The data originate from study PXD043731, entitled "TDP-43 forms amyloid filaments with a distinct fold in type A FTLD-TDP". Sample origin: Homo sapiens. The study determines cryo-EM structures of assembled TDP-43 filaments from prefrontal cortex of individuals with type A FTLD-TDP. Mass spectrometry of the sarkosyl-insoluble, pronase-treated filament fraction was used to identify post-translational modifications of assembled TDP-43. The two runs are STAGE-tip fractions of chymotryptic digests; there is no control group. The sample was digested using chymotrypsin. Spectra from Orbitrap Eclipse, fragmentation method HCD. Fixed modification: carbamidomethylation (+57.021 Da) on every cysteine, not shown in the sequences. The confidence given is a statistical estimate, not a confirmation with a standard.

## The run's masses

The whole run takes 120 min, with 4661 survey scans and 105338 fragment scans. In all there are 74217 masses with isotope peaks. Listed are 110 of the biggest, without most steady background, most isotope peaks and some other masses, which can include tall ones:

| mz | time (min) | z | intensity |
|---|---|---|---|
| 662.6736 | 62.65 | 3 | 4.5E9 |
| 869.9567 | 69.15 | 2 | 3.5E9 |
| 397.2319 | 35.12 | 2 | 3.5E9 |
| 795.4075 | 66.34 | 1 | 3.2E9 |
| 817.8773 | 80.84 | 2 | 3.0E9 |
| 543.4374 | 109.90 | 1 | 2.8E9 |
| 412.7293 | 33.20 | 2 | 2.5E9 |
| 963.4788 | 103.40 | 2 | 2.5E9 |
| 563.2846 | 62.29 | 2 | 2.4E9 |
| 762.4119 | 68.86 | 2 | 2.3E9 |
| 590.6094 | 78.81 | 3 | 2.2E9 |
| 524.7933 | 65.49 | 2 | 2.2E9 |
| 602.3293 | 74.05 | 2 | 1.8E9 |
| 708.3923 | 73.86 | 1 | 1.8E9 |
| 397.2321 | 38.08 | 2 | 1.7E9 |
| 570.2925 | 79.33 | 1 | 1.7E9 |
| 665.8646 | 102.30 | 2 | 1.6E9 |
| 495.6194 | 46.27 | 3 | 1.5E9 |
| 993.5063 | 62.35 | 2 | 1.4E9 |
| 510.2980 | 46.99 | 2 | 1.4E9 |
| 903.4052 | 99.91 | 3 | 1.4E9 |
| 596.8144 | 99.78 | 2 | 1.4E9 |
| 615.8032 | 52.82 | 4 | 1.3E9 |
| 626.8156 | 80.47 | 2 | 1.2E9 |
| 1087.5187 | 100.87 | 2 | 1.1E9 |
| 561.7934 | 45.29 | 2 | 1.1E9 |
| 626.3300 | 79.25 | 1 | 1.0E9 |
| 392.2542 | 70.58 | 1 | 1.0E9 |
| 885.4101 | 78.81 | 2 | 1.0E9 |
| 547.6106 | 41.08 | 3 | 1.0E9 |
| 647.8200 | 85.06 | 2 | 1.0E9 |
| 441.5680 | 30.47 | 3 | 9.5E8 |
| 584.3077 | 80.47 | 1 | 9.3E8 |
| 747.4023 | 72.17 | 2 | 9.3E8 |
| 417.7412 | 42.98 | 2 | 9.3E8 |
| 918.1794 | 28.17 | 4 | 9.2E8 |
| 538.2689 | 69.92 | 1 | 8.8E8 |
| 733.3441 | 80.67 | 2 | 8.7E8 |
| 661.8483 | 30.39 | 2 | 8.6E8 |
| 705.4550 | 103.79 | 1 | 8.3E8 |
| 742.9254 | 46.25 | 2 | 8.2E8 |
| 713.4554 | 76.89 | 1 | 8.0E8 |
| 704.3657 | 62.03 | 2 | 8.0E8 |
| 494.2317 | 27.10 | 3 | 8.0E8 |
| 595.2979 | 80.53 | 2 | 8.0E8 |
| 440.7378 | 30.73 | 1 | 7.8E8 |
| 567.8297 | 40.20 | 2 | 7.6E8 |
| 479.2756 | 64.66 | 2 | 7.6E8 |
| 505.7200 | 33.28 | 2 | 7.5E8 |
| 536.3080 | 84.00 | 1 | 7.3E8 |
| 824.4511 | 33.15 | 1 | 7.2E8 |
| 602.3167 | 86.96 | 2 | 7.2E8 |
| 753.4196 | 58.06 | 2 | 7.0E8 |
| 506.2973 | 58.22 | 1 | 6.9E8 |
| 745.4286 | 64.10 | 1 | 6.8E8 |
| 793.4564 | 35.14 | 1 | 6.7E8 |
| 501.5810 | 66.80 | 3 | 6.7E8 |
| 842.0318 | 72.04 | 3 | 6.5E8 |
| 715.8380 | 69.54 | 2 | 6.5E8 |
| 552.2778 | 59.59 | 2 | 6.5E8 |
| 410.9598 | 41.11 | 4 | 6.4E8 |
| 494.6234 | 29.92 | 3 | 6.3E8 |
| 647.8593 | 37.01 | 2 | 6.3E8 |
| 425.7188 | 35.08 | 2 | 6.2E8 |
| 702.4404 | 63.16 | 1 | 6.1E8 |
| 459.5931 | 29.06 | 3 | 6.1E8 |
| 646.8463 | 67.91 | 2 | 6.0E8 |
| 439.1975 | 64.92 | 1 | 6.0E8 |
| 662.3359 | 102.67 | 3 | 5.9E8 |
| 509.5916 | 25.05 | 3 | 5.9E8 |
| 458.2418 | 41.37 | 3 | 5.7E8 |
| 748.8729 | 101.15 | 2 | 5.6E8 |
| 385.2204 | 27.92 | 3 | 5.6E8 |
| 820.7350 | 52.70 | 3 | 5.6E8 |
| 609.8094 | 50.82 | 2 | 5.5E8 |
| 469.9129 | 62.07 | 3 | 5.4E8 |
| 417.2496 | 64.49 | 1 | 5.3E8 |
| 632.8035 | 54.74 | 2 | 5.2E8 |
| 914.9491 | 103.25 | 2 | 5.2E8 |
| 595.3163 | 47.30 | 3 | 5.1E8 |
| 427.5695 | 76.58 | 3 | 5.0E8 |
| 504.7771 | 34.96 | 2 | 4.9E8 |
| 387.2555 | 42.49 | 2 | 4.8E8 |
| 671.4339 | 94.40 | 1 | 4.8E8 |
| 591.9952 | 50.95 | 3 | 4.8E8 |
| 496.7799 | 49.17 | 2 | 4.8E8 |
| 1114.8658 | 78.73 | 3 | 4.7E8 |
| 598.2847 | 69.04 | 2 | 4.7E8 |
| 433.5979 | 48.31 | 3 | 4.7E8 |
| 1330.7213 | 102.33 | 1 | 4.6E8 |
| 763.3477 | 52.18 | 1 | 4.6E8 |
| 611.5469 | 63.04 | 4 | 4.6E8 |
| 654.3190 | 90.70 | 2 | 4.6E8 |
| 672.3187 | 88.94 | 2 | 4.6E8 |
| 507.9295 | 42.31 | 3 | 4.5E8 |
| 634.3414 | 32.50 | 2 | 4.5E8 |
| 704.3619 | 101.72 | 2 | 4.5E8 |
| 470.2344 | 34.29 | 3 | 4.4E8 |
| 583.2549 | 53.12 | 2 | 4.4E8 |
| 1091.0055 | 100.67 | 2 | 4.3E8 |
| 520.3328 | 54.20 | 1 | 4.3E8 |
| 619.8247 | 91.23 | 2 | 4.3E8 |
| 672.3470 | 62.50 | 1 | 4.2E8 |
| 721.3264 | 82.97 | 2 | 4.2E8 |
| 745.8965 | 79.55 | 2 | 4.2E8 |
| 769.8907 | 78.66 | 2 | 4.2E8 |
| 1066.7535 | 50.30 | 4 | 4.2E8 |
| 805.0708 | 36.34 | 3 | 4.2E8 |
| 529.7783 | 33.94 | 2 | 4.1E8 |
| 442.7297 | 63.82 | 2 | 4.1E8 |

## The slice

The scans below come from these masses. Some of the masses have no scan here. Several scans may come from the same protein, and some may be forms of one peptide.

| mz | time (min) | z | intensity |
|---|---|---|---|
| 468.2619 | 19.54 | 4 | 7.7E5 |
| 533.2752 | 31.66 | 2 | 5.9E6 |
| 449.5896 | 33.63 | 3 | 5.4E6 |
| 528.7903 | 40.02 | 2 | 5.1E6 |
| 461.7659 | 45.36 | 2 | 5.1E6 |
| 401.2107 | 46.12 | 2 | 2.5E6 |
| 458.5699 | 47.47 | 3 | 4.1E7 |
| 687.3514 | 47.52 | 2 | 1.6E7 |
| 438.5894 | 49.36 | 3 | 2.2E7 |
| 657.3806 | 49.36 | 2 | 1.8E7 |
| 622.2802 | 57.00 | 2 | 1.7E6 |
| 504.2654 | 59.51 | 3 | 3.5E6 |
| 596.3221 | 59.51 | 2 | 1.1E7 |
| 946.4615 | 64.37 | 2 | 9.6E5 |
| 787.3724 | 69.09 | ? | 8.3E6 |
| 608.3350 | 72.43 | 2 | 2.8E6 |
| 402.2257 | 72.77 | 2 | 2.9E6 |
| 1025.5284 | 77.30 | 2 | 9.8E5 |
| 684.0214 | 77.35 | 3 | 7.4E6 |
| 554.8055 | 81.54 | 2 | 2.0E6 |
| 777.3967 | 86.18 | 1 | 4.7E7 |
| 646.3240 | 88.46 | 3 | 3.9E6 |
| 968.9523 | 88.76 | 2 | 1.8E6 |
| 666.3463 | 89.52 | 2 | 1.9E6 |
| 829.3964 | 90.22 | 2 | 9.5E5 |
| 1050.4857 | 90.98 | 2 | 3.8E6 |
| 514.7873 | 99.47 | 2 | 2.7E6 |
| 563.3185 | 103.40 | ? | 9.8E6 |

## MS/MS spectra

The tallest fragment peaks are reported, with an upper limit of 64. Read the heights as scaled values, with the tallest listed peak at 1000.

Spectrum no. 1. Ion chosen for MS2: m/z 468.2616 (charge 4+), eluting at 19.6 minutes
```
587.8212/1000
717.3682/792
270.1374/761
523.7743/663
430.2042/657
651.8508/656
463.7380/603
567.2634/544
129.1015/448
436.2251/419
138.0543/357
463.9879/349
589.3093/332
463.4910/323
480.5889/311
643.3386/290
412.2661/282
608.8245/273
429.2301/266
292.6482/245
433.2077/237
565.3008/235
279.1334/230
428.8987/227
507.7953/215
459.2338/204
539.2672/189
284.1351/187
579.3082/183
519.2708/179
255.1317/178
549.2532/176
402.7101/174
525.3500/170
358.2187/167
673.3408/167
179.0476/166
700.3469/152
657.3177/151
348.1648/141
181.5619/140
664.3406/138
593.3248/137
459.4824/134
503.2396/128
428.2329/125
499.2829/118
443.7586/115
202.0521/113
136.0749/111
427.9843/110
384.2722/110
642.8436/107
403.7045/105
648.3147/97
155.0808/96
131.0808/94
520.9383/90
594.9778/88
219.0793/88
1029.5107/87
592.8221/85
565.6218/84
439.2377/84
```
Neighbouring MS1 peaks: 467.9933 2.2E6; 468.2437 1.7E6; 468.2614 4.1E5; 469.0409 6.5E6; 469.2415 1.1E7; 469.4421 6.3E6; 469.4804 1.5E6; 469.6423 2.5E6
Candidate sequences:
1) ARAIIESDQEQGRKLR (prob. 0.90)
Protein: Secernin-1 (SCRN1, Q12765)
Fragment annotation: 443.7586 is y(7)++ | 507.7953 is y(8)++ | 565.3008 is y(9)++ | 608.8245 is y(10)++ | 673.3408 is y(11)++ | 412.2661 is b(4) | 525.3500 is b(5) | 499.2829 is y(8)-NH3++ | 664.3406 is y(11)-H2O++ | 384.2722 is a(4)

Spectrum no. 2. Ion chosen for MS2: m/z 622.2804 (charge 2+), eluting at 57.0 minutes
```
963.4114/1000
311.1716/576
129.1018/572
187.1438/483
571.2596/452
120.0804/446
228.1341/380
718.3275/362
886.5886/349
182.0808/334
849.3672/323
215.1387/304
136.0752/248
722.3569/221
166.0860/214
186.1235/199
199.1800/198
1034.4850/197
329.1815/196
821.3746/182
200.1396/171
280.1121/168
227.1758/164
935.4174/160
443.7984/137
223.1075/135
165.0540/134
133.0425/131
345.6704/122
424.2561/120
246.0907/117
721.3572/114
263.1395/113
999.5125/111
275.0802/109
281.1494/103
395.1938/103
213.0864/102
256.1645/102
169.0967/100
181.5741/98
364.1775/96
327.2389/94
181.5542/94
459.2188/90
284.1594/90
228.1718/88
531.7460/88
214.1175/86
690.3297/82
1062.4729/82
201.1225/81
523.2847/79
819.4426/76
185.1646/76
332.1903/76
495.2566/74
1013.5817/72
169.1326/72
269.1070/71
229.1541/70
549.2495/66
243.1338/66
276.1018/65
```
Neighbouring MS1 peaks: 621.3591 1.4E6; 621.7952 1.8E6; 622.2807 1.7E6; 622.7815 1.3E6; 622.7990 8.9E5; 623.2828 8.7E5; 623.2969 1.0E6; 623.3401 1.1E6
Candidate sequences:
1) GRNQDFMNVY (prob. 0.95)
Protein: Exocyst complex component 7 (EXOC7, Q9UPT5)
Fragment annotation: 182.0808 is y(1) | 281.1494 is y(2) | 395.1938 is y(3) | 571.2596 is b(5) | 718.3275 is b(6) | 849.3672 is b(7) | 963.4114 is b(8) | 1062.4729 is b(9) | 531.7460 is b(9)++ | 263.1395 is y(2)-H2O | 690.3297 is a(6) | 821.3746 is a(7) | 935.4174 is a(8) | 1034.4850 is a(9) | 120.0804 is F immonium | 136.0752 is Y immonium

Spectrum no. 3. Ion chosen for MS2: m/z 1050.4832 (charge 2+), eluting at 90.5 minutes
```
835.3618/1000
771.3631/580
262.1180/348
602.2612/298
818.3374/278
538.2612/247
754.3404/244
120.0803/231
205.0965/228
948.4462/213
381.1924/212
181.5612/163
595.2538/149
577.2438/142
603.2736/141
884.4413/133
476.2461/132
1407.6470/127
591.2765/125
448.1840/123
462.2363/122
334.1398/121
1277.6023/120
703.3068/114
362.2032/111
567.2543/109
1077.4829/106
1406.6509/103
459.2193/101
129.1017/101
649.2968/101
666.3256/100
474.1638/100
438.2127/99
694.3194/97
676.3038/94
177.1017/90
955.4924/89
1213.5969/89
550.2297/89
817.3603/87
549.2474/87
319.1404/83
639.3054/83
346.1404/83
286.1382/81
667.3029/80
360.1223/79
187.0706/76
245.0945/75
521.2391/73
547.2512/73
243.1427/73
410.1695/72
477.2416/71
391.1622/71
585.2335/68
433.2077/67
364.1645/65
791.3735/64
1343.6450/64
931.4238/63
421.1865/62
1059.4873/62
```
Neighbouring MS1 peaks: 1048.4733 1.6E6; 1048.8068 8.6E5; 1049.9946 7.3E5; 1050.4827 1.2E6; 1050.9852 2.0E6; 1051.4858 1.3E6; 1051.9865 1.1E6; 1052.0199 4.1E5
Candidate sequences:
1) FGGFGEVESIELPM[+15.9949]DNKTN (prob. 0.70)
2) FGGFGEVESIELP[+15.9949]MDNKTN (prob. 0.30)
The site of the modification is ambiguous.
Protein: Heterogeneous nuclear ribonucleoprotein D0 (HNRNPD, Q14103)
Fragment annotation (first sequence): 362.2032 is y(3) | 476.2461 is y(4) | 591.2765 is y(5) | 835.3618 is y(7) | 948.4462 is y(8) | 1077.4829 is y(9) | 1277.6023 is y(11) | 639.3054 is y(11)++ | 1406.6509 is y(12) | 205.0965 is b(2) | 262.1180 is b(3) | 595.2538 is b(6) | 694.3194 is b(7) | 459.2193 is y(4)-NH3 | 771.3631 is y(7)-CH4SO | 818.3374 is y(7)-NH3 | 884.4413 is y(8)-CH4SO | 931.4238 is y(8)-NH3 | 577.2438 is b(6)-H2O | 676.3038 is b(7)-H2O | 177.1017 is a(2) | 567.2543 is a(6) | 666.3256 is a(7) | 187.0706 is GE internal | 243.1427 is NK internal | 245.0945 is PM[+15.9949] internal | 286.1382 is GEV internal | 319.1404 is GGFG internal | 334.1398 is FGE internal | 360.1223 is PM[+15.9949]D internal | 391.1622 is GFGE internal | 433.2077 is FGEV internal | 474.1638 is PM[+15.9949]DN internal | 602.2612 is PM[+15.9949]DNK internal | 703.3068 is PM[+15.9949]DNKT internal | 120.0803 is F immonium | 1407.6470 is y(12) 13C

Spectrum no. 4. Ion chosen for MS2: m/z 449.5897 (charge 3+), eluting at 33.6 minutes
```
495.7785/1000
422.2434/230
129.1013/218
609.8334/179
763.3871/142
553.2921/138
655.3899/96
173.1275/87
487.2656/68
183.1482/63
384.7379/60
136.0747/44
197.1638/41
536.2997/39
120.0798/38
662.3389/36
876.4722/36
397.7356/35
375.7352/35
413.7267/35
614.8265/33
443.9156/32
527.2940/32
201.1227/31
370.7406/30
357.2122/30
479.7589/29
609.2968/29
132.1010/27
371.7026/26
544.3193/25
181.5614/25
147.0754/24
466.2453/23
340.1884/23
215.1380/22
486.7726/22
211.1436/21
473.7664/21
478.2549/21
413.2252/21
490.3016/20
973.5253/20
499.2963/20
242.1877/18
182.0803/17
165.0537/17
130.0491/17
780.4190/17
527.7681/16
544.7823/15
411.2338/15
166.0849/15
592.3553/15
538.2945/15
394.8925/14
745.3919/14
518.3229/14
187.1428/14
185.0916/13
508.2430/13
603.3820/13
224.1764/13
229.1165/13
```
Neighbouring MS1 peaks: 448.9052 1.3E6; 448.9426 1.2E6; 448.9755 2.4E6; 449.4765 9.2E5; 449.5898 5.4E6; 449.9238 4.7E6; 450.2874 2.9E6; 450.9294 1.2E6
Candidate sequences:
1) KLDPITGRSRGF (prob. 0.99)
Protein: Heterogeneous nuclear ribonucleoprotein D0 (HNRNPD, Q14103)
Fragment annotation: 166.0849 is y(1) | 466.2453 is y(4) | 340.1884 is y(6)++ | 780.4190 is y(7) | 495.7785 is y(9)++ | 553.2921 is y(10)++ | 609.8334 is y(11)++ | 242.1877 is b(2) | 357.2122 is b(3) | 662.3389 is y(6)-NH3 | 763.3871 is y(7)-NH3 | 876.4722 is y(8)-NH3 | 973.5253 is y(9)-NH3 | 486.7726 is y(9)-H2O++ | 487.2656 is y(9)-NH3++ | 544.7823 is y(10)-NH3++ | 224.1764 is b(2)-H2O | 443.9156 is precursor-NH3+++ | 183.1482 is PI-CO internal | 187.1428 is IT-CO internal | 201.1227 is LD-CO internal | 211.1436 is PI internal | 215.1380 is IT internal | 229.1165 is LD internal | 120.0798 is F immonium

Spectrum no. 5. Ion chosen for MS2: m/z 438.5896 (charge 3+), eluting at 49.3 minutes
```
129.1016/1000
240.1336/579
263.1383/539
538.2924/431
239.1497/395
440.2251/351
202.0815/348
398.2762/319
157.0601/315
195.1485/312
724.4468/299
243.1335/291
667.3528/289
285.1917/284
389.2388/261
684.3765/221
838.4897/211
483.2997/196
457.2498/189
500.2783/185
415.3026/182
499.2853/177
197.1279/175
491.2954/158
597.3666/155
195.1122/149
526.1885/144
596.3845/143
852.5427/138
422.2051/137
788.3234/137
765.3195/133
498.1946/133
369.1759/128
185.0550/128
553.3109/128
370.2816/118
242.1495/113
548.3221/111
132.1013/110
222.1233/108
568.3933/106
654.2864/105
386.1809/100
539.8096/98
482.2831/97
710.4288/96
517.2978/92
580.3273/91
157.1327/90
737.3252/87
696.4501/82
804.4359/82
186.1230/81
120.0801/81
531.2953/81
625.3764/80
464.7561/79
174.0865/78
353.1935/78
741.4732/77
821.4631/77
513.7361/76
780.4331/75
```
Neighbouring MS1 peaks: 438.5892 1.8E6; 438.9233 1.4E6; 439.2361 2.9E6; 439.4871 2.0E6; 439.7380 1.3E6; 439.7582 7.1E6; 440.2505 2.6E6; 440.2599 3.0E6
Candidate sequences:
1) SNVRINLQKEI (prob. 0.99)
Protein: Caveolin-1 (CAV1, Q03135)
Fragment annotation: 132.1013 is y(1) | 389.2388 is y(3) | 517.2978 is y(4) | 202.0815 is b(2) | 457.2498 is b(4) | 684.3765 is b(6) | 243.1335 is y(2)-H2O | 499.2853 is y(4)-H2O | 548.3221 is y(9)-NH3++ | 185.0550 is b(2)-NH3 | 440.2251 is b(4)-NH3 | 553.3109 is b(5)-NH3 | 667.3528 is b(6)-NH3 | 780.4331 is b(7)-NH3 | 174.0865 is a(2) | 483.2997 is NVRI internal

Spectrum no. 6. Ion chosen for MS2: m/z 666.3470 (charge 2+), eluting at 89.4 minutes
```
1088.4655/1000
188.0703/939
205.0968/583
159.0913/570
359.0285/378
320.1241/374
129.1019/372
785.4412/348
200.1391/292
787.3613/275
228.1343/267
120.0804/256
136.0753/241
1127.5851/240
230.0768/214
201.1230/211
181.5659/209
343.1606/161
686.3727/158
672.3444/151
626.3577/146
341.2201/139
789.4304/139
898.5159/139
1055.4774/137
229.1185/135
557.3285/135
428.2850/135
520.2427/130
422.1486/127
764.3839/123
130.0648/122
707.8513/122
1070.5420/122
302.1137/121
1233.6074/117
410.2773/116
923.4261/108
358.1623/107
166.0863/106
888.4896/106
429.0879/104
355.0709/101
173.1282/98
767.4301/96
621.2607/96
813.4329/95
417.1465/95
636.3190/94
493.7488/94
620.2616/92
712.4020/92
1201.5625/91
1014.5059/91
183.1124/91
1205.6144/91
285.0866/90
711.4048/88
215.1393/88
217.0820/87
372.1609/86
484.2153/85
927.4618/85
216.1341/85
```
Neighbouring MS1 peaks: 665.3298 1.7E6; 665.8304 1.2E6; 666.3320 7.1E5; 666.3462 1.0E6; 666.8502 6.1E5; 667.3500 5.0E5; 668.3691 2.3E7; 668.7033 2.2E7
Candidate sequences:
1) ISKVEEVLNDW (prob. 0.99)
Protein: Rab3 GTPase-activating protein catalytic subunit (RAB3GAP1, Q15042)
Fragment annotation: 205.0968 is y(1) | 320.1241 is y(2) | 201.1230 is b(2) | 428.2850 is b(4) | 557.3285 is b(5) | 686.3727 is b(6) | 785.4412 is b(7) | 898.5159 is b(8) | 1127.5851 is b(10) | 302.1137 is y(2)-H2O | 417.1465 is y(3)-NH3 | 1201.5625 is y(10)-NH3 | 183.1124 is b(2)-H2O | 410.2773 is b(4)-H2O | 767.4301 is b(7)-H2O | 173.1282 is a(2) | 343.1606 is LND internal | 358.1623 is VEE internal | 159.0913 is W immonium

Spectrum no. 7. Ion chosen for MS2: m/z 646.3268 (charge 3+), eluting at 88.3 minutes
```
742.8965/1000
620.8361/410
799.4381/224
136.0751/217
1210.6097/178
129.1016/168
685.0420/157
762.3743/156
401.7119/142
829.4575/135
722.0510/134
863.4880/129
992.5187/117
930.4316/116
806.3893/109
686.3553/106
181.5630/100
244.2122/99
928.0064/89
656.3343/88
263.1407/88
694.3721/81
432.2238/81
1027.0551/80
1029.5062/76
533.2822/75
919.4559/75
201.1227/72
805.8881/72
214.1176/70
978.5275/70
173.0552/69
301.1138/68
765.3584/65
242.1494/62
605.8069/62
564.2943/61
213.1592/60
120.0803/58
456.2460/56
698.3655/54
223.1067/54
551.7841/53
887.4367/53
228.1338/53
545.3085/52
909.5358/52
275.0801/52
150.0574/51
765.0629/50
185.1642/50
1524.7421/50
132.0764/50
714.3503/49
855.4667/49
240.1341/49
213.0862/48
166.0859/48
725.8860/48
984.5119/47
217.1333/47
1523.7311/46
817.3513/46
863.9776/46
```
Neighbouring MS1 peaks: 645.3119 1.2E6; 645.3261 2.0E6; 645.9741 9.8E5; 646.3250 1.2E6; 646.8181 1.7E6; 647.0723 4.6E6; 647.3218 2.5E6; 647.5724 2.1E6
Candidate sequences:
1) VGGLSPDTPEEKIREYF (prob. 0.99)
Protein: Heterogeneous nuclear ribonucleoprotein D0 (HNRNPD, Q14103)
Fragment annotation: 166.0859 is y(1) | 855.4667 is y(6) | 984.5119 is y(7) | 656.3343 is y(10)++ | 1523.7311 is y(12) | 762.3743 is y(12)++ | 805.8881 is y(13)++ | 919.4559 is y(16)++ | 214.1176 is b(3) | 1210.6097 is b(12) | 605.8069 is b(12)++ | 806.3893 is b(9)-H2O | 129.1016 is a(2) | 228.1338 is GGL internal | 120.0803 is F immonium | 136.0751 is Y immonium | 1524.7421 is y(12) 13C

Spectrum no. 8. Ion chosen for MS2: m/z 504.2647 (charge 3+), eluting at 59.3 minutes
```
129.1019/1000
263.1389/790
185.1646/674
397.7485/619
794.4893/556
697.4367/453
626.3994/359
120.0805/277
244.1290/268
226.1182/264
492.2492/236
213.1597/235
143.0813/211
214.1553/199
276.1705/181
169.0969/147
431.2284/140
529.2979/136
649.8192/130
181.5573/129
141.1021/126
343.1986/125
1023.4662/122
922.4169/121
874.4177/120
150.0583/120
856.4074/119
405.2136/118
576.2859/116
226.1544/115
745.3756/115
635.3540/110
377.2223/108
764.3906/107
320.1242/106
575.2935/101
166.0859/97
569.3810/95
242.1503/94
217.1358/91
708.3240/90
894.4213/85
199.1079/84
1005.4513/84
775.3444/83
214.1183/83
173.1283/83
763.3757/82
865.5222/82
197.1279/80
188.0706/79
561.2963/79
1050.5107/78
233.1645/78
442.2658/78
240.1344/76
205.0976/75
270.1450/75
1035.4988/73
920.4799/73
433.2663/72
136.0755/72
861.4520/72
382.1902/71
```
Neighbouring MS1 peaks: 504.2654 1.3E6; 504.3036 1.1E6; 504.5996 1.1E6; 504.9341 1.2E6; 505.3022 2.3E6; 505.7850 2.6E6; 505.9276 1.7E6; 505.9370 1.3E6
Candidate sequences:
1) VLFKESESVDKVM (prob. 0.99)
Protein: Heterogeneous nuclear ribonucleoprotein D0 (HNRNPD, Q14103)
Fragment annotation: 150.0583 is y(1) | 377.2223 is y(3) | 492.2492 is y(4) | 894.4213 is y(8) | 1023.4662 is y(9) | 576.2859 is y(10)++ | 649.8192 is y(11)++ | 213.1597 is b(2) | 920.4799 is b(8) | 1005.4513 is y(9)-H2O | 185.1646 is a(2) | 343.1986 is VDK internal | 405.2136 is FKE internal | 442.2658 is VDKV internal | 120.0805 is F immonium

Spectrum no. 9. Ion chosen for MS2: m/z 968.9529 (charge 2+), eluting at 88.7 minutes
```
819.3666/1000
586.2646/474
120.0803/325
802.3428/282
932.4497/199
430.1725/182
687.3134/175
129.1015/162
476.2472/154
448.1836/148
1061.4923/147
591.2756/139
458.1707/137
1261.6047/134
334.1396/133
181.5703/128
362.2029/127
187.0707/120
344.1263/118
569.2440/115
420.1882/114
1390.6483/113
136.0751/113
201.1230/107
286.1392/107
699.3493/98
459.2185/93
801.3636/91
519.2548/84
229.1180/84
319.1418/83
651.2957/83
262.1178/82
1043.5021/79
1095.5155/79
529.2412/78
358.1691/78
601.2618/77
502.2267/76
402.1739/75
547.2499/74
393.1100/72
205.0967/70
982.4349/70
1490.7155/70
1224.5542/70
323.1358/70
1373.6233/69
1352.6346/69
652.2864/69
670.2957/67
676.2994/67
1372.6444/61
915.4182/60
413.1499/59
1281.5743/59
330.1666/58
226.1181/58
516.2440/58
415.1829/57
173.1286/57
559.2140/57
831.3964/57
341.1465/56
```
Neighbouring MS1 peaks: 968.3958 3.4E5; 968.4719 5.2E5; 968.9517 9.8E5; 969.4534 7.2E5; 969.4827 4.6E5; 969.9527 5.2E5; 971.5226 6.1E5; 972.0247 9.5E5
Candidate sequences:
1) GGFGEVESIELPMDNKTN (prob. 0.99)
Protein: Heterogeneous nuclear ribonucleoprotein D0 (HNRNPD, Q14103)
Fragment annotation: 362.2029 is y(3) | 476.2472 is y(4) | 591.2756 is y(5) | 819.3666 is y(7) | 932.4497 is y(8) | 1061.4923 is y(9) | 1261.6047 is y(11) | 1390.6483 is y(12) | 262.1178 is b(3) | 319.1418 is b(4) | 448.1836 is b(5) | 547.2499 is b(6) | 676.2994 is b(7) | 459.2185 is y(4)-NH3 | 801.3636 is y(7)-H2O | 802.3428 is y(7)-NH3 | 915.4182 is y(8)-NH3 | 1372.6444 is y(12)-H2O | 1373.6233 is y(12)-NH3 | 687.3134 is y(12)-NH3++ | 430.1725 is b(5)-H2O | 529.2412 is b(6)-H2O | 420.1882 is a(5) | 519.2548 is a(6) | 173.1286 is SI-CO internal | 187.0707 is GE internal | 201.1230 is SI internal | 205.0967 is GF internal | 229.1180 is EV internal | 286.1392 is GEV internal | 330.1666 is ESI internal | 334.1396 is FGE internal | 344.1263 is PMD internal | 358.1691 is DNK internal | 415.1829 is GEVE internal | 458.1707 is PMDN internal | 586.2646 is PMDNK internal | 120.0803 is F immonium

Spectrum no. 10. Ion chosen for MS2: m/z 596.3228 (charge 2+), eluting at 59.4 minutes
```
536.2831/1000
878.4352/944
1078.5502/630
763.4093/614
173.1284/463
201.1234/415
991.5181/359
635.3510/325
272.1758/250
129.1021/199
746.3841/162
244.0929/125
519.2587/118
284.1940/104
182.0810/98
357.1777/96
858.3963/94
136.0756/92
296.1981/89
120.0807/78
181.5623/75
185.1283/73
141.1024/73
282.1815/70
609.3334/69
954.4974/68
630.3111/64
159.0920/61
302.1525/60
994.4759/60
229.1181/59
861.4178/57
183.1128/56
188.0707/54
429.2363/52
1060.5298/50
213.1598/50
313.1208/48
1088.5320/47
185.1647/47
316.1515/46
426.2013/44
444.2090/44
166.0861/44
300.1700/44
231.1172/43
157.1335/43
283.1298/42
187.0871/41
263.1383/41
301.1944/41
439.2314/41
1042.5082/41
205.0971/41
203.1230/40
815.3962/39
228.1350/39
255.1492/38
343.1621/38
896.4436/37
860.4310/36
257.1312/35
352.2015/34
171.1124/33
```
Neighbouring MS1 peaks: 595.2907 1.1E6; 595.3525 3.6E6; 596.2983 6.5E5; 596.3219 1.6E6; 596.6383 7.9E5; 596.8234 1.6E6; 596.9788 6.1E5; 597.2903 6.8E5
Candidate sequences:
1) ISIDQVPRTY (prob. 0.99)
Protein: Secernin-1 (SCRN1, Q12765)
Fragment annotation: 182.0810 is y(1) | 283.1298 is y(2) | 439.2314 is y(3) | 536.2831 is y(4) | 635.3510 is y(5) | 763.4093 is y(6) | 878.4352 is y(7) | 991.5181 is y(8) | 1078.5502 is y(9) | 201.1234 is b(2) | 429.2363 is b(4) | 519.2587 is y(4)-NH3 | 746.3841 is y(6)-NH3 | 860.4310 is y(7)-H2O | 861.4178 is y(7)-NH3 | 183.1128 is b(2)-H2O | 296.1981 is b(3)-H2O | 173.1284 is a(2) | 228.1350 is QV internal | 229.1181 is ID internal | 244.0929 is DQ internal | 316.1515 is SID internal | 343.1621 is DQV internal | 357.1777 is IDQ internal | 444.2090 is SIDQ internal | 136.0756 is Y immonium

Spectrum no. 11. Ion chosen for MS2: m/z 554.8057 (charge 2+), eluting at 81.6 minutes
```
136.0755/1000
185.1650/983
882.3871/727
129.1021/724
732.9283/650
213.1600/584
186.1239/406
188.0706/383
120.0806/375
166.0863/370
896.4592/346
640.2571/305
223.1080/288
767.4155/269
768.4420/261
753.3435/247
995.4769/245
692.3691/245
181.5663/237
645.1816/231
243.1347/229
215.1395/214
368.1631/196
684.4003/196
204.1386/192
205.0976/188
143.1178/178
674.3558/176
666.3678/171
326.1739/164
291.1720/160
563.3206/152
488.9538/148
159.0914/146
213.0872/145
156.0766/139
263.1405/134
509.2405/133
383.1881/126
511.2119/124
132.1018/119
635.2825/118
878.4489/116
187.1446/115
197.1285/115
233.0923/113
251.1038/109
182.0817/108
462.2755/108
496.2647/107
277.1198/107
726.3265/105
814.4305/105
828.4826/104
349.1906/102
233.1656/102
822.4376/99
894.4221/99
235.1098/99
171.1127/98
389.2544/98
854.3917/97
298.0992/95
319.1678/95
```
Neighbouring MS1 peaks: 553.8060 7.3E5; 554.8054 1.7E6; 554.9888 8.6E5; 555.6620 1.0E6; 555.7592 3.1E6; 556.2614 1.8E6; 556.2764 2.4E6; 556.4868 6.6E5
Candidate sequences:
1) VLETIGKYW (prob. 0.99)
Protein: Secernin-1 (SCRN1, Q12765)
Fragment annotation: 205.0976 is y(1) | 368.1631 is y(2) | 496.2647 is y(3) | 666.3678 is y(5) | 767.4155 is y(6) | 896.4592 is y(7) | 213.1600 is b(2) | 878.4489 is y(7)-H2O | 185.1650 is a(2) | 349.1906 is GKY internal | 462.2755 is IGKY internal | 136.0755 is Y immonium | 159.0914 is W immonium

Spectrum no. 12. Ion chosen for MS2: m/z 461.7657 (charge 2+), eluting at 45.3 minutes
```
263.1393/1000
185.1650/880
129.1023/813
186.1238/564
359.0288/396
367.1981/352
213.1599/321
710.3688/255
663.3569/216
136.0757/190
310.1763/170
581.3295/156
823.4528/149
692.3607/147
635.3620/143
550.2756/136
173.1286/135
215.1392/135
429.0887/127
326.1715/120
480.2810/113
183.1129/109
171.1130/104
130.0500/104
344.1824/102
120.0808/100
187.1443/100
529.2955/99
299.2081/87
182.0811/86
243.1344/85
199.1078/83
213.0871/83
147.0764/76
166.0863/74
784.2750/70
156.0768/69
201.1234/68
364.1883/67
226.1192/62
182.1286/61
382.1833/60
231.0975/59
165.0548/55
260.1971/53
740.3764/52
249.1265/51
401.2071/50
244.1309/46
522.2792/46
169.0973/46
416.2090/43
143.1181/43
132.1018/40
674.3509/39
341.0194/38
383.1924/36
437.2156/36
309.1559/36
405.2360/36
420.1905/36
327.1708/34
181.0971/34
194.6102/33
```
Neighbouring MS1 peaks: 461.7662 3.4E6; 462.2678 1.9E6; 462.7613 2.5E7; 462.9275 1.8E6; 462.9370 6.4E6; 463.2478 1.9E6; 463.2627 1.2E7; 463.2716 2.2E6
Relative to scan 11, the neutral mass is about 186.08 Da lighter. The peaks in common include scan 11's b(2). Moved by the same mass: scan 11's y(2) to 182.0811 (y(1) here), y(3) to 310.1763 (y(2) here), y(5) to 480.2810 (y(4) here), y(6) to 581.3295 (y(5) here), y(7) to 710.3688 (y(6) here).
Candidate sequences:
1) VLETIGKY (prob. 0.99)
Protein: Secernin-1 (SCRN1, Q12765)
Fragment annotation: 182.0811 is y(1) | 310.1763 is y(2) | 367.1981 is y(3) | 480.2810 is y(4) | 581.3295 is y(5) | 710.3688 is y(6) | 823.4528 is y(7) | 213.1599 is b(2) | 692.3607 is y(6)-H2O | 185.1650 is a(2) | 299.2081 is IGK internal | 326.1715 is LET-H2O internal | 344.1824 is LET internal | 136.0757 is Y immonium

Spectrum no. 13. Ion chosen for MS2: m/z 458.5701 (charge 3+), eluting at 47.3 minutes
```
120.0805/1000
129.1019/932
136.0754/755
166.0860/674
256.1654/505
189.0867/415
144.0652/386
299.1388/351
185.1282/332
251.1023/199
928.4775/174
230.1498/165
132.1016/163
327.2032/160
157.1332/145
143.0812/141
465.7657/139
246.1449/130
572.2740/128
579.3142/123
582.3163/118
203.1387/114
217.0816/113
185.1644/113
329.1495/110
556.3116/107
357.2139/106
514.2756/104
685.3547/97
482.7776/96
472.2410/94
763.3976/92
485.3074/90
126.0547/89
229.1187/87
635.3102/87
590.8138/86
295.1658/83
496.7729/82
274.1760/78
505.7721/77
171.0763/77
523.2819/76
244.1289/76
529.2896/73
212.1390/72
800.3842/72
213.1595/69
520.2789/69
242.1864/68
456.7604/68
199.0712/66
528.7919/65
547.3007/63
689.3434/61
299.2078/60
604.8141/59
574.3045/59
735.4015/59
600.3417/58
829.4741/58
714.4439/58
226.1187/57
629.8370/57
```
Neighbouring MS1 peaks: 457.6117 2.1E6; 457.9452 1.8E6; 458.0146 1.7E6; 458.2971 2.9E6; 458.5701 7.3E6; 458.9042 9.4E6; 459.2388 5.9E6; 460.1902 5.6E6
Candidate sequences:
1) DTTKKDLKDYF (prob. 0.99)
Protein: Heterogeneous nuclear ribonucleoprotein D0 (HNRNPD, Q14103)
Fragment annotation: 166.0860 is y(1) | 329.1495 is y(2) | 572.2740 is y(4) | 685.3547 is y(5) | 800.3842 is y(6) | 928.4775 is y(7) | 528.7919 is y(8)++ | 579.3142 is y(9)++ | 629.8370 is y(10)++ | 217.0816 is b(2) | 689.3434 is b(6) | 465.7657 is b(8)++ | 523.2819 is b(9)++ | 604.8141 is b(10)++ | 520.2789 is y(8)-NH3++ | 199.0712 is b(2)-H2O | 556.3116 is b(5)-H2O | 456.7604 is b(8)-H2O++ | 514.2756 is b(9)-H2O++ | 189.0867 is a(2) | 212.1390 is TK-H2O internal | 229.1187 is DL internal | 230.1498 is TK internal | 242.1864 is LK internal | 244.1289 is KD internal | 357.2139 is KDL internal | 472.2410 is DLKD internal | 485.3074 is KKDL internal | 120.0805 is F immonium | 136.0754 is Y immonium | 529.2896 is y(8)++ 13C

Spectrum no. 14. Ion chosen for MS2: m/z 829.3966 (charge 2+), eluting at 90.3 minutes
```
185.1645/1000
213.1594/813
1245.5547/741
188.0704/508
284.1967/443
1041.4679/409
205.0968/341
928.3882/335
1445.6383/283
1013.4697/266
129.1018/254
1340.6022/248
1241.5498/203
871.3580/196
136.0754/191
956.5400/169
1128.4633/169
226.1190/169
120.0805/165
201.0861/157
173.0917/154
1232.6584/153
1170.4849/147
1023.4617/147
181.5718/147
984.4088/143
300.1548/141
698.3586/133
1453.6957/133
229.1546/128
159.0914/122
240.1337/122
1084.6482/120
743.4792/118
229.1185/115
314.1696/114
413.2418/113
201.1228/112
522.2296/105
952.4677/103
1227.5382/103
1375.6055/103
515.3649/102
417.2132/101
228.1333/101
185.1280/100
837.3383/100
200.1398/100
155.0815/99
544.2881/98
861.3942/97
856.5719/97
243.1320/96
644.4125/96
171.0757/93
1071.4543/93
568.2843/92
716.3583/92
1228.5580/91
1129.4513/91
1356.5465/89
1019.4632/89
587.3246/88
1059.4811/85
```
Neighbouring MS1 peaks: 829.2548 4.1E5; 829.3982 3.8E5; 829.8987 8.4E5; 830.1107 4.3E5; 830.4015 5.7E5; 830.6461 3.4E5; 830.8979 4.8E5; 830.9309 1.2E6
Candidate sequences:
1) VIAEPEGTHSFDGIW (prob. 0.99)
Protein: Caveolin-1 (CAV1, Q03135)
Fragment annotation: 205.0968 is y(1) | 861.3942 is y(7) | 1019.4632 is y(9) | 1245.5547 is y(11) | 1445.6383 is y(13) | 213.1594 is b(2) | 284.1967 is b(3) | 413.2418 is b(4) | 1340.6022 is b(13) | 1453.6957 is b(14) | 1227.5382 is y(11)-H2O | 185.1645 is a(2) | 314.1696 is IAE internal | 522.2296 is PEGTH internal | 120.0805 is F immonium | 159.0914 is W immonium

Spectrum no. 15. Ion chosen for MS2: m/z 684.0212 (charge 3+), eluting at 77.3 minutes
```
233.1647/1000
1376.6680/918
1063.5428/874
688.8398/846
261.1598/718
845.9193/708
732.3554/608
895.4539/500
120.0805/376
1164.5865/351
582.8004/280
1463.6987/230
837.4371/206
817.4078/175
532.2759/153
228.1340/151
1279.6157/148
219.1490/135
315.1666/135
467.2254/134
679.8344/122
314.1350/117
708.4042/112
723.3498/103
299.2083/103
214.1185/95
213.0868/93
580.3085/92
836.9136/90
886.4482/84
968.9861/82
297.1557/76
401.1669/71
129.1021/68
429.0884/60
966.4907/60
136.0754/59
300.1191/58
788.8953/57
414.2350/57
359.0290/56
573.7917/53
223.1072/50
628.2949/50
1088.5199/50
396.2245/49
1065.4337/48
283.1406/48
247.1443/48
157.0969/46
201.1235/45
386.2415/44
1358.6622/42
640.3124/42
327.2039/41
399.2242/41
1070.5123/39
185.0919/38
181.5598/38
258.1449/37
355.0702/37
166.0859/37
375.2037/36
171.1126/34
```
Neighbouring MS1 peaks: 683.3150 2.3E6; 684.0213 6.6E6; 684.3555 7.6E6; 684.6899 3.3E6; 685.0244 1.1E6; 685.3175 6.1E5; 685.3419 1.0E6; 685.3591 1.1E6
Candidate sequences:
1) IFVGGLSPDTPEEKIREY (prob. 0.99)
Protein: Heterogeneous nuclear ribonucleoprotein D0 (HNRNPD, Q14103)
Fragment annotation: 467.2254 is y(3) | 580.3085 is y(4) | 708.4042 is y(5) | 966.4907 is y(7) | 1063.5428 is y(8) | 532.2759 is y(8)++ | 1164.5865 is y(9) | 582.8004 is y(9)++ | 1279.6157 is y(10) | 640.3124 is y(10)++ | 1376.6680 is y(11) | 688.8398 is y(11)++ | 1463.6987 is y(12) | 732.3554 is y(12)++ | 788.8953 is y(13)++ | 817.4078 is y(14)++ | 845.9193 is y(15)++ | 895.4539 is y(16)++ | 968.9861 is y(17)++ | 261.1598 is b(2) | 573.7917 is y(9)-H2O++ | 1358.6622 is y(11)-H2O | 679.8344 is y(11)-H2O++ | 723.3498 is y(12)-H2O++ | 836.9136 is y(15)-H2O++ | 886.4482 is y(16)-H2O++ | 233.1647 is a(2) | 129.1021 is VG-CO internal | 157.0969 is VG internal | 171.1126 is GL internal | 185.0919 is SP internal | 201.1235 is LS internal | 213.0868 is PD internal | 214.1185 is VGG internal | 219.1490 is FV-CO internal | 228.1340 is GGL internal | 247.1443 is FV internal | 258.1449 is EK internal | 300.1191 is SPD internal | 314.1350 is PDT internal | 315.1666 is GGLS internal | 327.2039 is VGGL internal | 401.1669 is SPDT internal | 120.0805 is F immonium | 136.0754 is Y immonium

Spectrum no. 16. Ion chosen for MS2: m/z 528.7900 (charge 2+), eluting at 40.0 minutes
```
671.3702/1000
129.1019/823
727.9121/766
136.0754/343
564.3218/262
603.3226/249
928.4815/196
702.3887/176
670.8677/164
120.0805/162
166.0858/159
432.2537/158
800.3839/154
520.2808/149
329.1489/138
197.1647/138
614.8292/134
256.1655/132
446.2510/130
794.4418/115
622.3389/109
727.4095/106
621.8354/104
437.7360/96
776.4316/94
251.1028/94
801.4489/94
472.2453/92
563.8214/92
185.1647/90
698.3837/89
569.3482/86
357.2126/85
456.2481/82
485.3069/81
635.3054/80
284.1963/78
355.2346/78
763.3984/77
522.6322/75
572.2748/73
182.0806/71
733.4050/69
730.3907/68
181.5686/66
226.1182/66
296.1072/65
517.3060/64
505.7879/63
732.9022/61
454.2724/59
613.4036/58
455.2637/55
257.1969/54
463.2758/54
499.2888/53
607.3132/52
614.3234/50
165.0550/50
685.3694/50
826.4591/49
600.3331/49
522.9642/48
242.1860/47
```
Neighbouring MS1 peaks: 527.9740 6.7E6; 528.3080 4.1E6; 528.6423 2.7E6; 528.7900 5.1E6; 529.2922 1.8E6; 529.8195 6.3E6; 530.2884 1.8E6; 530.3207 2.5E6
Compared with scan 13, this peptide measures about 317.12 Da lighter. Recurring here: scan 13's y(1), y(2), y(4), y(6) and y(7). Moved by the same mass, divided by the ion's charge: that scan's b(10)++ to 446.2510 (b(7)++ here).
Candidate sequences:
1) KKDLKDYF (prob. 0.99)
Protein: Heterogeneous nuclear ribonucleoprotein D0 (HNRNPD, Q14103) (or a close relative)
Fragment annotation: 166.0858 is y(1) | 329.1489 is y(2) | 572.2748 is y(4) | 800.3839 is y(6) | 928.4815 is y(7) | 257.1969 is b(2) | 485.3069 is b(4) | 613.4036 is b(5) | 446.2510 is b(7)++ | 437.7360 is b(7)-NH3++ | 520.2808 is precursor-NH3++ | 357.2126 is KDL internal | 120.0805 is F immonium | 136.0754 is Y immonium

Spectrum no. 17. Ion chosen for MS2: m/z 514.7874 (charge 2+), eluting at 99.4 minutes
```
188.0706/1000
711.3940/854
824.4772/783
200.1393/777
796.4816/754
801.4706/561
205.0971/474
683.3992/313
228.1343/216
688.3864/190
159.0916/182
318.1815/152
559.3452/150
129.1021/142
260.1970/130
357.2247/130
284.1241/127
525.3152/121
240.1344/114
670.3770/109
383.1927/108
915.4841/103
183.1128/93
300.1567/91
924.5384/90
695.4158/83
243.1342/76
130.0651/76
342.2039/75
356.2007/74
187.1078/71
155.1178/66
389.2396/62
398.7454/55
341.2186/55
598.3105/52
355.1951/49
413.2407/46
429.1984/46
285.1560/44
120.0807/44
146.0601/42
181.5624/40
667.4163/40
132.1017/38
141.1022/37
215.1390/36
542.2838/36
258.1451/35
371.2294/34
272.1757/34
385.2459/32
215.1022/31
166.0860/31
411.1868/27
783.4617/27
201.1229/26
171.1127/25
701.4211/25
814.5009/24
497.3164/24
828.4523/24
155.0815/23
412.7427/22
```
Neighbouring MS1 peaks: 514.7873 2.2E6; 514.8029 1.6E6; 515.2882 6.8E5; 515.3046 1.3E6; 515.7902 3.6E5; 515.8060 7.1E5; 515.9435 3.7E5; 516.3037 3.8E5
Candidate sequences:
1) ISRPAWLW (prob. 0.95)
Protein: Secernin-1 (SCRN1, Q12765) (or a close relative)
Fragment annotation: 205.0971 is y(1) | 318.1815 is y(2) | 828.4523 is y(6) | 915.4841 is y(7) | 201.1229 is b(2) | 357.2247 is b(3) | 525.3152 is b(5) | 711.3940 is b(6) | 356.2007 is b(6)++ | 824.4772 is b(7) | 412.7427 is b(7)++ | 183.1128 is b(2)-H2O | 497.3164 is a(5) | 683.3992 is a(6) | 796.4816 is a(7) | 159.0916 is W immonium

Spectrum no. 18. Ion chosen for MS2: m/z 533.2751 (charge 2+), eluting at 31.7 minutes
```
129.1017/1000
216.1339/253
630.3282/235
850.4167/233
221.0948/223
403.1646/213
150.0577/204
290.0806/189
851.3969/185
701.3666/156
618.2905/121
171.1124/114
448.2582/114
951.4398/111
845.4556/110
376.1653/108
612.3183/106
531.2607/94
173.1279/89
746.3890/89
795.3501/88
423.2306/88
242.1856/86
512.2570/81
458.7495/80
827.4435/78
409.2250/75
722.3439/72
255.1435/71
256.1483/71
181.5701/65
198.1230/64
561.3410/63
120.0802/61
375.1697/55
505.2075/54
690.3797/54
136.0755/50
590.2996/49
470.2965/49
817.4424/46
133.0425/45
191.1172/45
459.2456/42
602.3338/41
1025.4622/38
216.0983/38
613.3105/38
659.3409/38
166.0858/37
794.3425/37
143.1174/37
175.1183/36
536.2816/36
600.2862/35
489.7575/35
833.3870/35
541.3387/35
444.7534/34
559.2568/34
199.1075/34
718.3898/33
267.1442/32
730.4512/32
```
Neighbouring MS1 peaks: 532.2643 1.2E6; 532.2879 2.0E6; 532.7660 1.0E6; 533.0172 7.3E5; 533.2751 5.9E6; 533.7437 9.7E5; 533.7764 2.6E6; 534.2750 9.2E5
Candidate sequences:
1) SKCEIKVAM (prob. 0.99)
Protein: Heterogeneous nuclear ribonucleoprotein D0 (HNRNPD, Q14103)
Fragment annotation: 150.0577 is y(1) | 221.0948 is y(2) | 448.2582 is y(4) | 561.3410 is y(5) | 690.3797 is y(6) | 850.4167 is y(7) | 489.7575 is y(8)++ | 216.1339 is b(2) | 376.1653 is b(3) | 505.2075 is b(4) | 618.2905 is b(5) | 746.3890 is b(6) | 845.4556 is b(7) | 423.2306 is b(7)++ | 458.7495 is b(8)++ | 833.3870 is y(7)-NH3 | 198.1230 is b(2)-H2O | 199.1075 is b(2)-NH3 | 600.2862 is b(5)-H2O | 827.4435 is b(7)-H2O | 590.2996 is a(5) | 718.3898 is a(6) | 403.1646 is CEI internal | 470.2965 is EIKV internal | 531.2607 is KCEI internal | 133.0425 is C(cam) immonium

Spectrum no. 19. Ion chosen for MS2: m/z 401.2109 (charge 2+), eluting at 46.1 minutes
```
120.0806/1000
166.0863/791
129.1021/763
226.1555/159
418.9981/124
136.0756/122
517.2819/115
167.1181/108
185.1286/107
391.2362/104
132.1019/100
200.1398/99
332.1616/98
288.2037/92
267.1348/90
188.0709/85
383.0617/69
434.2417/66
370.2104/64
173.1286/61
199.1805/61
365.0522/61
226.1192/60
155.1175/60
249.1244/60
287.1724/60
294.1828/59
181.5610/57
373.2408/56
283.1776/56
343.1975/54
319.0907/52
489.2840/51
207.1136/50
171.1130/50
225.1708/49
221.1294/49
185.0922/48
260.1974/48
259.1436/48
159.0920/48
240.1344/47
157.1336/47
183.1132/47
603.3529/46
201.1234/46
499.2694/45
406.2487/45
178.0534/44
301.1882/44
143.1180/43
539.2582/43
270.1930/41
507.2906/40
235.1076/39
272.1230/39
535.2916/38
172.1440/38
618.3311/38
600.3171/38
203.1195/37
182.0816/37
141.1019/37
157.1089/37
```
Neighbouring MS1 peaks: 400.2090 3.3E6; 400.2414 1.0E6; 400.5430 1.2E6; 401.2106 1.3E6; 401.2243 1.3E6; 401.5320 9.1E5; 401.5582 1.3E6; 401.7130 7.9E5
Candidate sequences:
1) KASFTTF (prob. 0.99)
Protein: Caveolin-1 (CAV1, Q03135)
Fragment annotation: 166.0863 is y(1) | 267.1348 is y(2) | 200.1398 is b(2) | 287.1724 is b(3) | 434.2417 is b(4) | 535.2916 is b(5) | 249.1244 is y(2)-H2O | 183.1132 is b(2)-NH3 | 517.2819 is b(5)-H2O | 259.1436 is b(5)-H2O++ | 618.3311 is b(6)-H2O | 172.1440 is a(2) | 406.2487 is a(4) | 507.2906 is a(5) | 120.0806 is F immonium

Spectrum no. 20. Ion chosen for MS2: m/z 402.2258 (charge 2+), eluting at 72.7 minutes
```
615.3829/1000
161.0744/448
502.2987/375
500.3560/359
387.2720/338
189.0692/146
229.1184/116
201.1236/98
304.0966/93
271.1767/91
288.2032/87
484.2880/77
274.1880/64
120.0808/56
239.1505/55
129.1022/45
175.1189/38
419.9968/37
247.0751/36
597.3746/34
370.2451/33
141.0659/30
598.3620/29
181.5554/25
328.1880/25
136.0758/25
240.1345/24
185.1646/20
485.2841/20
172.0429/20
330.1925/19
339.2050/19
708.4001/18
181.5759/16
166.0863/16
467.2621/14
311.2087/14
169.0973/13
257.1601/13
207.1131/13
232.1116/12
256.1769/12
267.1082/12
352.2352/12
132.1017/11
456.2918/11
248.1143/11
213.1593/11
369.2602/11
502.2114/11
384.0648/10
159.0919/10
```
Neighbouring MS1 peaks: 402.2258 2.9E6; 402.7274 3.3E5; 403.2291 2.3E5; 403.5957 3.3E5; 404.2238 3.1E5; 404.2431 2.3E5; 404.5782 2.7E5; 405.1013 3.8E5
Candidate sequences:
1) GMDLVRL (prob. 0.99)
Protein: Secernin-1 (SCRN1, Q12765) (or a close relative)
Fragment annotation: 132.1017 is y(1) | 288.2032 is y(2) | 387.2720 is y(3) | 500.3560 is y(4) | 615.3829 is y(5) | 189.0692 is b(2) | 304.0966 is b(3) | 271.1767 is y(2)-NH3 | 369.2602 is y(3)-H2O | 370.2451 is y(3)-NH3 | 597.3746 is y(5)-H2O | 598.3620 is y(5)-NH3 | 161.0744 is a(2) | 185.1646 is LV-CO internal | 201.1236 is DL-CO internal | 213.1593 is LV internal | 229.1184 is DL internal | 247.0751 is MD internal | 256.1769 is VR internal | 328.1880 is DLV internal | 484.2880 is DLVR internal

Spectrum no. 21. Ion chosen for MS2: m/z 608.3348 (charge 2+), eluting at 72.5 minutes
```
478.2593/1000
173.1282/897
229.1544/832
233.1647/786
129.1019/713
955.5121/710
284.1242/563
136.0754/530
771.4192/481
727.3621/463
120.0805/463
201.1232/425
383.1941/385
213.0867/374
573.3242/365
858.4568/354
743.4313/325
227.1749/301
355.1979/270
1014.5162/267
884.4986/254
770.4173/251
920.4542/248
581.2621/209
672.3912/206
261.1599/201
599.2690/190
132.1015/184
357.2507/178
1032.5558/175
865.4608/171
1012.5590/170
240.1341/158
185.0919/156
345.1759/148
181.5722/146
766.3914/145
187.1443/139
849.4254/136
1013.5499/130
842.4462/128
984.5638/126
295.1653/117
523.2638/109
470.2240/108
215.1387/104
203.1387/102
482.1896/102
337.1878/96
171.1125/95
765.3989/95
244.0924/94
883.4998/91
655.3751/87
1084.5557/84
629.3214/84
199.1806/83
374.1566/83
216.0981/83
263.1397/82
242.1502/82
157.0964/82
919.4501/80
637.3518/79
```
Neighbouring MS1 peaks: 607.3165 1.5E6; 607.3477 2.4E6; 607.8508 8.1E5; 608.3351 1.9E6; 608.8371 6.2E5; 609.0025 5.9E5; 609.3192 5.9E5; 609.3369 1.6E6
Candidate sequences:
1) LFPDAVSEKPL (prob. 0.99)
Protein: Rab3 GTPase-activating protein catalytic subunit (RAB3GAP1, Q15042)
Fragment annotation: 132.1015 is y(1) | 229.1544 is y(2) | 357.2507 is y(3) | 573.3242 is y(5) | 672.3912 is y(6) | 743.4313 is y(7) | 858.4568 is y(8) | 955.5121 is y(9) | 478.2593 is y(9)++ | 261.1599 is b(2) | 1084.5557 is b(10) | 655.3751 is y(6)-NH3 | 233.1647 is a(2) | 284.1242 is PDA internal | 337.1878 is EKP-H2O internal | 345.1759 is SEK internal | 355.1979 is EKP internal | 383.1941 is PDAV internal | 470.2240 is PDAVS internal | 599.2690 is PDAVSE internal | 120.0805 is F immonium

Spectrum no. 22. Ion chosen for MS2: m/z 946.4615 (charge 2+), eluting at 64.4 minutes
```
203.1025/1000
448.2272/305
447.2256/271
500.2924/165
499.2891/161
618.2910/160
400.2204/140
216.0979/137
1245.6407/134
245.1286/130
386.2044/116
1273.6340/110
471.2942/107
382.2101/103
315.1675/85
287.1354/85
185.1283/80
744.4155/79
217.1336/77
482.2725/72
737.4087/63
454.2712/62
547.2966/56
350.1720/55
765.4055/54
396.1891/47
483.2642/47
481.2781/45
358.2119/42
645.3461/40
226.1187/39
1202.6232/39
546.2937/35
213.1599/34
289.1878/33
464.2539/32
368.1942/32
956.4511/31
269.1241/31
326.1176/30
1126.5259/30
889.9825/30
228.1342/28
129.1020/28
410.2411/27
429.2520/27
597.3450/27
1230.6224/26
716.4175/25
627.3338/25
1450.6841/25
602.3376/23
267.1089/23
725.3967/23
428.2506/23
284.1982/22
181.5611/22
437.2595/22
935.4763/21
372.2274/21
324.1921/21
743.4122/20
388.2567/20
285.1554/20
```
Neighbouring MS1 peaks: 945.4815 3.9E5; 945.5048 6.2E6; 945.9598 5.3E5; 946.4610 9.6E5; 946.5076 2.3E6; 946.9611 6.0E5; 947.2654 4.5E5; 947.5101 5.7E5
Candidate sequences: none found

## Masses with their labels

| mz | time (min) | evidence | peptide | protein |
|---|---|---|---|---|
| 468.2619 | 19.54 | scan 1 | ARAIIESDQEQGRKLR | SCRN1 |
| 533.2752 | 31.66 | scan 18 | SKCEIKVAM | HNRNPD |
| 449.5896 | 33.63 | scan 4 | KLDPITGRSRGF | HNRNPD |
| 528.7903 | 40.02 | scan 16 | KKDLKDYF | HNRNPD (or a close relative) |
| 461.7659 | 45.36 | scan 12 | VLETIGKY | SCRN1 |
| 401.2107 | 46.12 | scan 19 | KASFTTF | CAV1 |
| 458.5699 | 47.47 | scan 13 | DTTKKDLKDYF | HNRNPD |
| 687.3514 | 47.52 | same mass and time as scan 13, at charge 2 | DTTKKDLKDYF | HNRNPD |
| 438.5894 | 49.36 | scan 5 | SNVRINLQKEI | CAV1 |
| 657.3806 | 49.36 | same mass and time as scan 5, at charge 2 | SNVRINLQKEI | CAV1 |
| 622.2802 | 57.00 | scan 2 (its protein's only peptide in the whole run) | GRNQDFMNVY | EXOC7 (rests on one peptide) |
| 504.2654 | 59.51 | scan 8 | VLFKESESVDKVM | HNRNPD |
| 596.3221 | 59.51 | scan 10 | ISIDQVPRTY | SCRN1 |
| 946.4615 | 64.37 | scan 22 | unassigned | - |
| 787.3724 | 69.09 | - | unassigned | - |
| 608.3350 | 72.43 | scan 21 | LFPDAVSEKPL | RAB3GAP1 |
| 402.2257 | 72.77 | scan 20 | GMDLVRL | SCRN1 (or a close relative) |
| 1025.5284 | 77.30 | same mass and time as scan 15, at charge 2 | IFVGGLSPDTPEEKIREY | HNRNPD |
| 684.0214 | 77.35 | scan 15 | IFVGGLSPDTPEEKIREY | HNRNPD |
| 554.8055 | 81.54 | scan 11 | VLETIGKYW | SCRN1 |
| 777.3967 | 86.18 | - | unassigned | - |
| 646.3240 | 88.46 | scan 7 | VGGLSPDTPEEKIREYF | HNRNPD |
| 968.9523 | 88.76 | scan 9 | GGFGEVESIELPMDNKTN | HNRNPD |
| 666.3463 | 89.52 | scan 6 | ISKVEEVLNDW | RAB3GAP1 |
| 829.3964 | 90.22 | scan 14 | VIAEPEGTHSFDGIW | CAV1 |
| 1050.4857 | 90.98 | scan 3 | FGGFGEVESIELPM[+15.9949]DNKTN (site uncertain) | HNRNPD |
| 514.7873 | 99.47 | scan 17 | ISRPAWLW | SCRN1 (or a close relative) |
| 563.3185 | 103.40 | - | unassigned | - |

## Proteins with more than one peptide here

- Scans 1, 10, 11, 12, 17 and 20: 6 peptides of Secernin-1 (SCRN1, Q12765). These scans cover residues 57-66, 70-77, 109-115, 167-175 and 354-369 of its 414 residues. 2 of the peptides could also come from a close relative.
- Scans 3, 4, 7, 8, 9, 13, 15, 16 and 18: 9 peptides of Heterogeneous nuclear ribonucleoprotein D0 (HNRNPD, Q14103). These scans cover residues 107-117, 129-140, 143-155, 184-220 and 250-258 of its 355 residues. 1 of the peptides could also come from a close relative.
- Scans 5, 14 and 19: 3 peptides of Caveolin-1 (CAV1, Q03135). These scans cover residues 71-92 and 168-178 of its 178 residues.
- Scans 6 and 21: 2 peptides of Rab3 GTPase-activating protein catalytic subunit (RAB3GAP1, Q15042). These scans cover residues 27-37 and 414-424 of its 981 residues.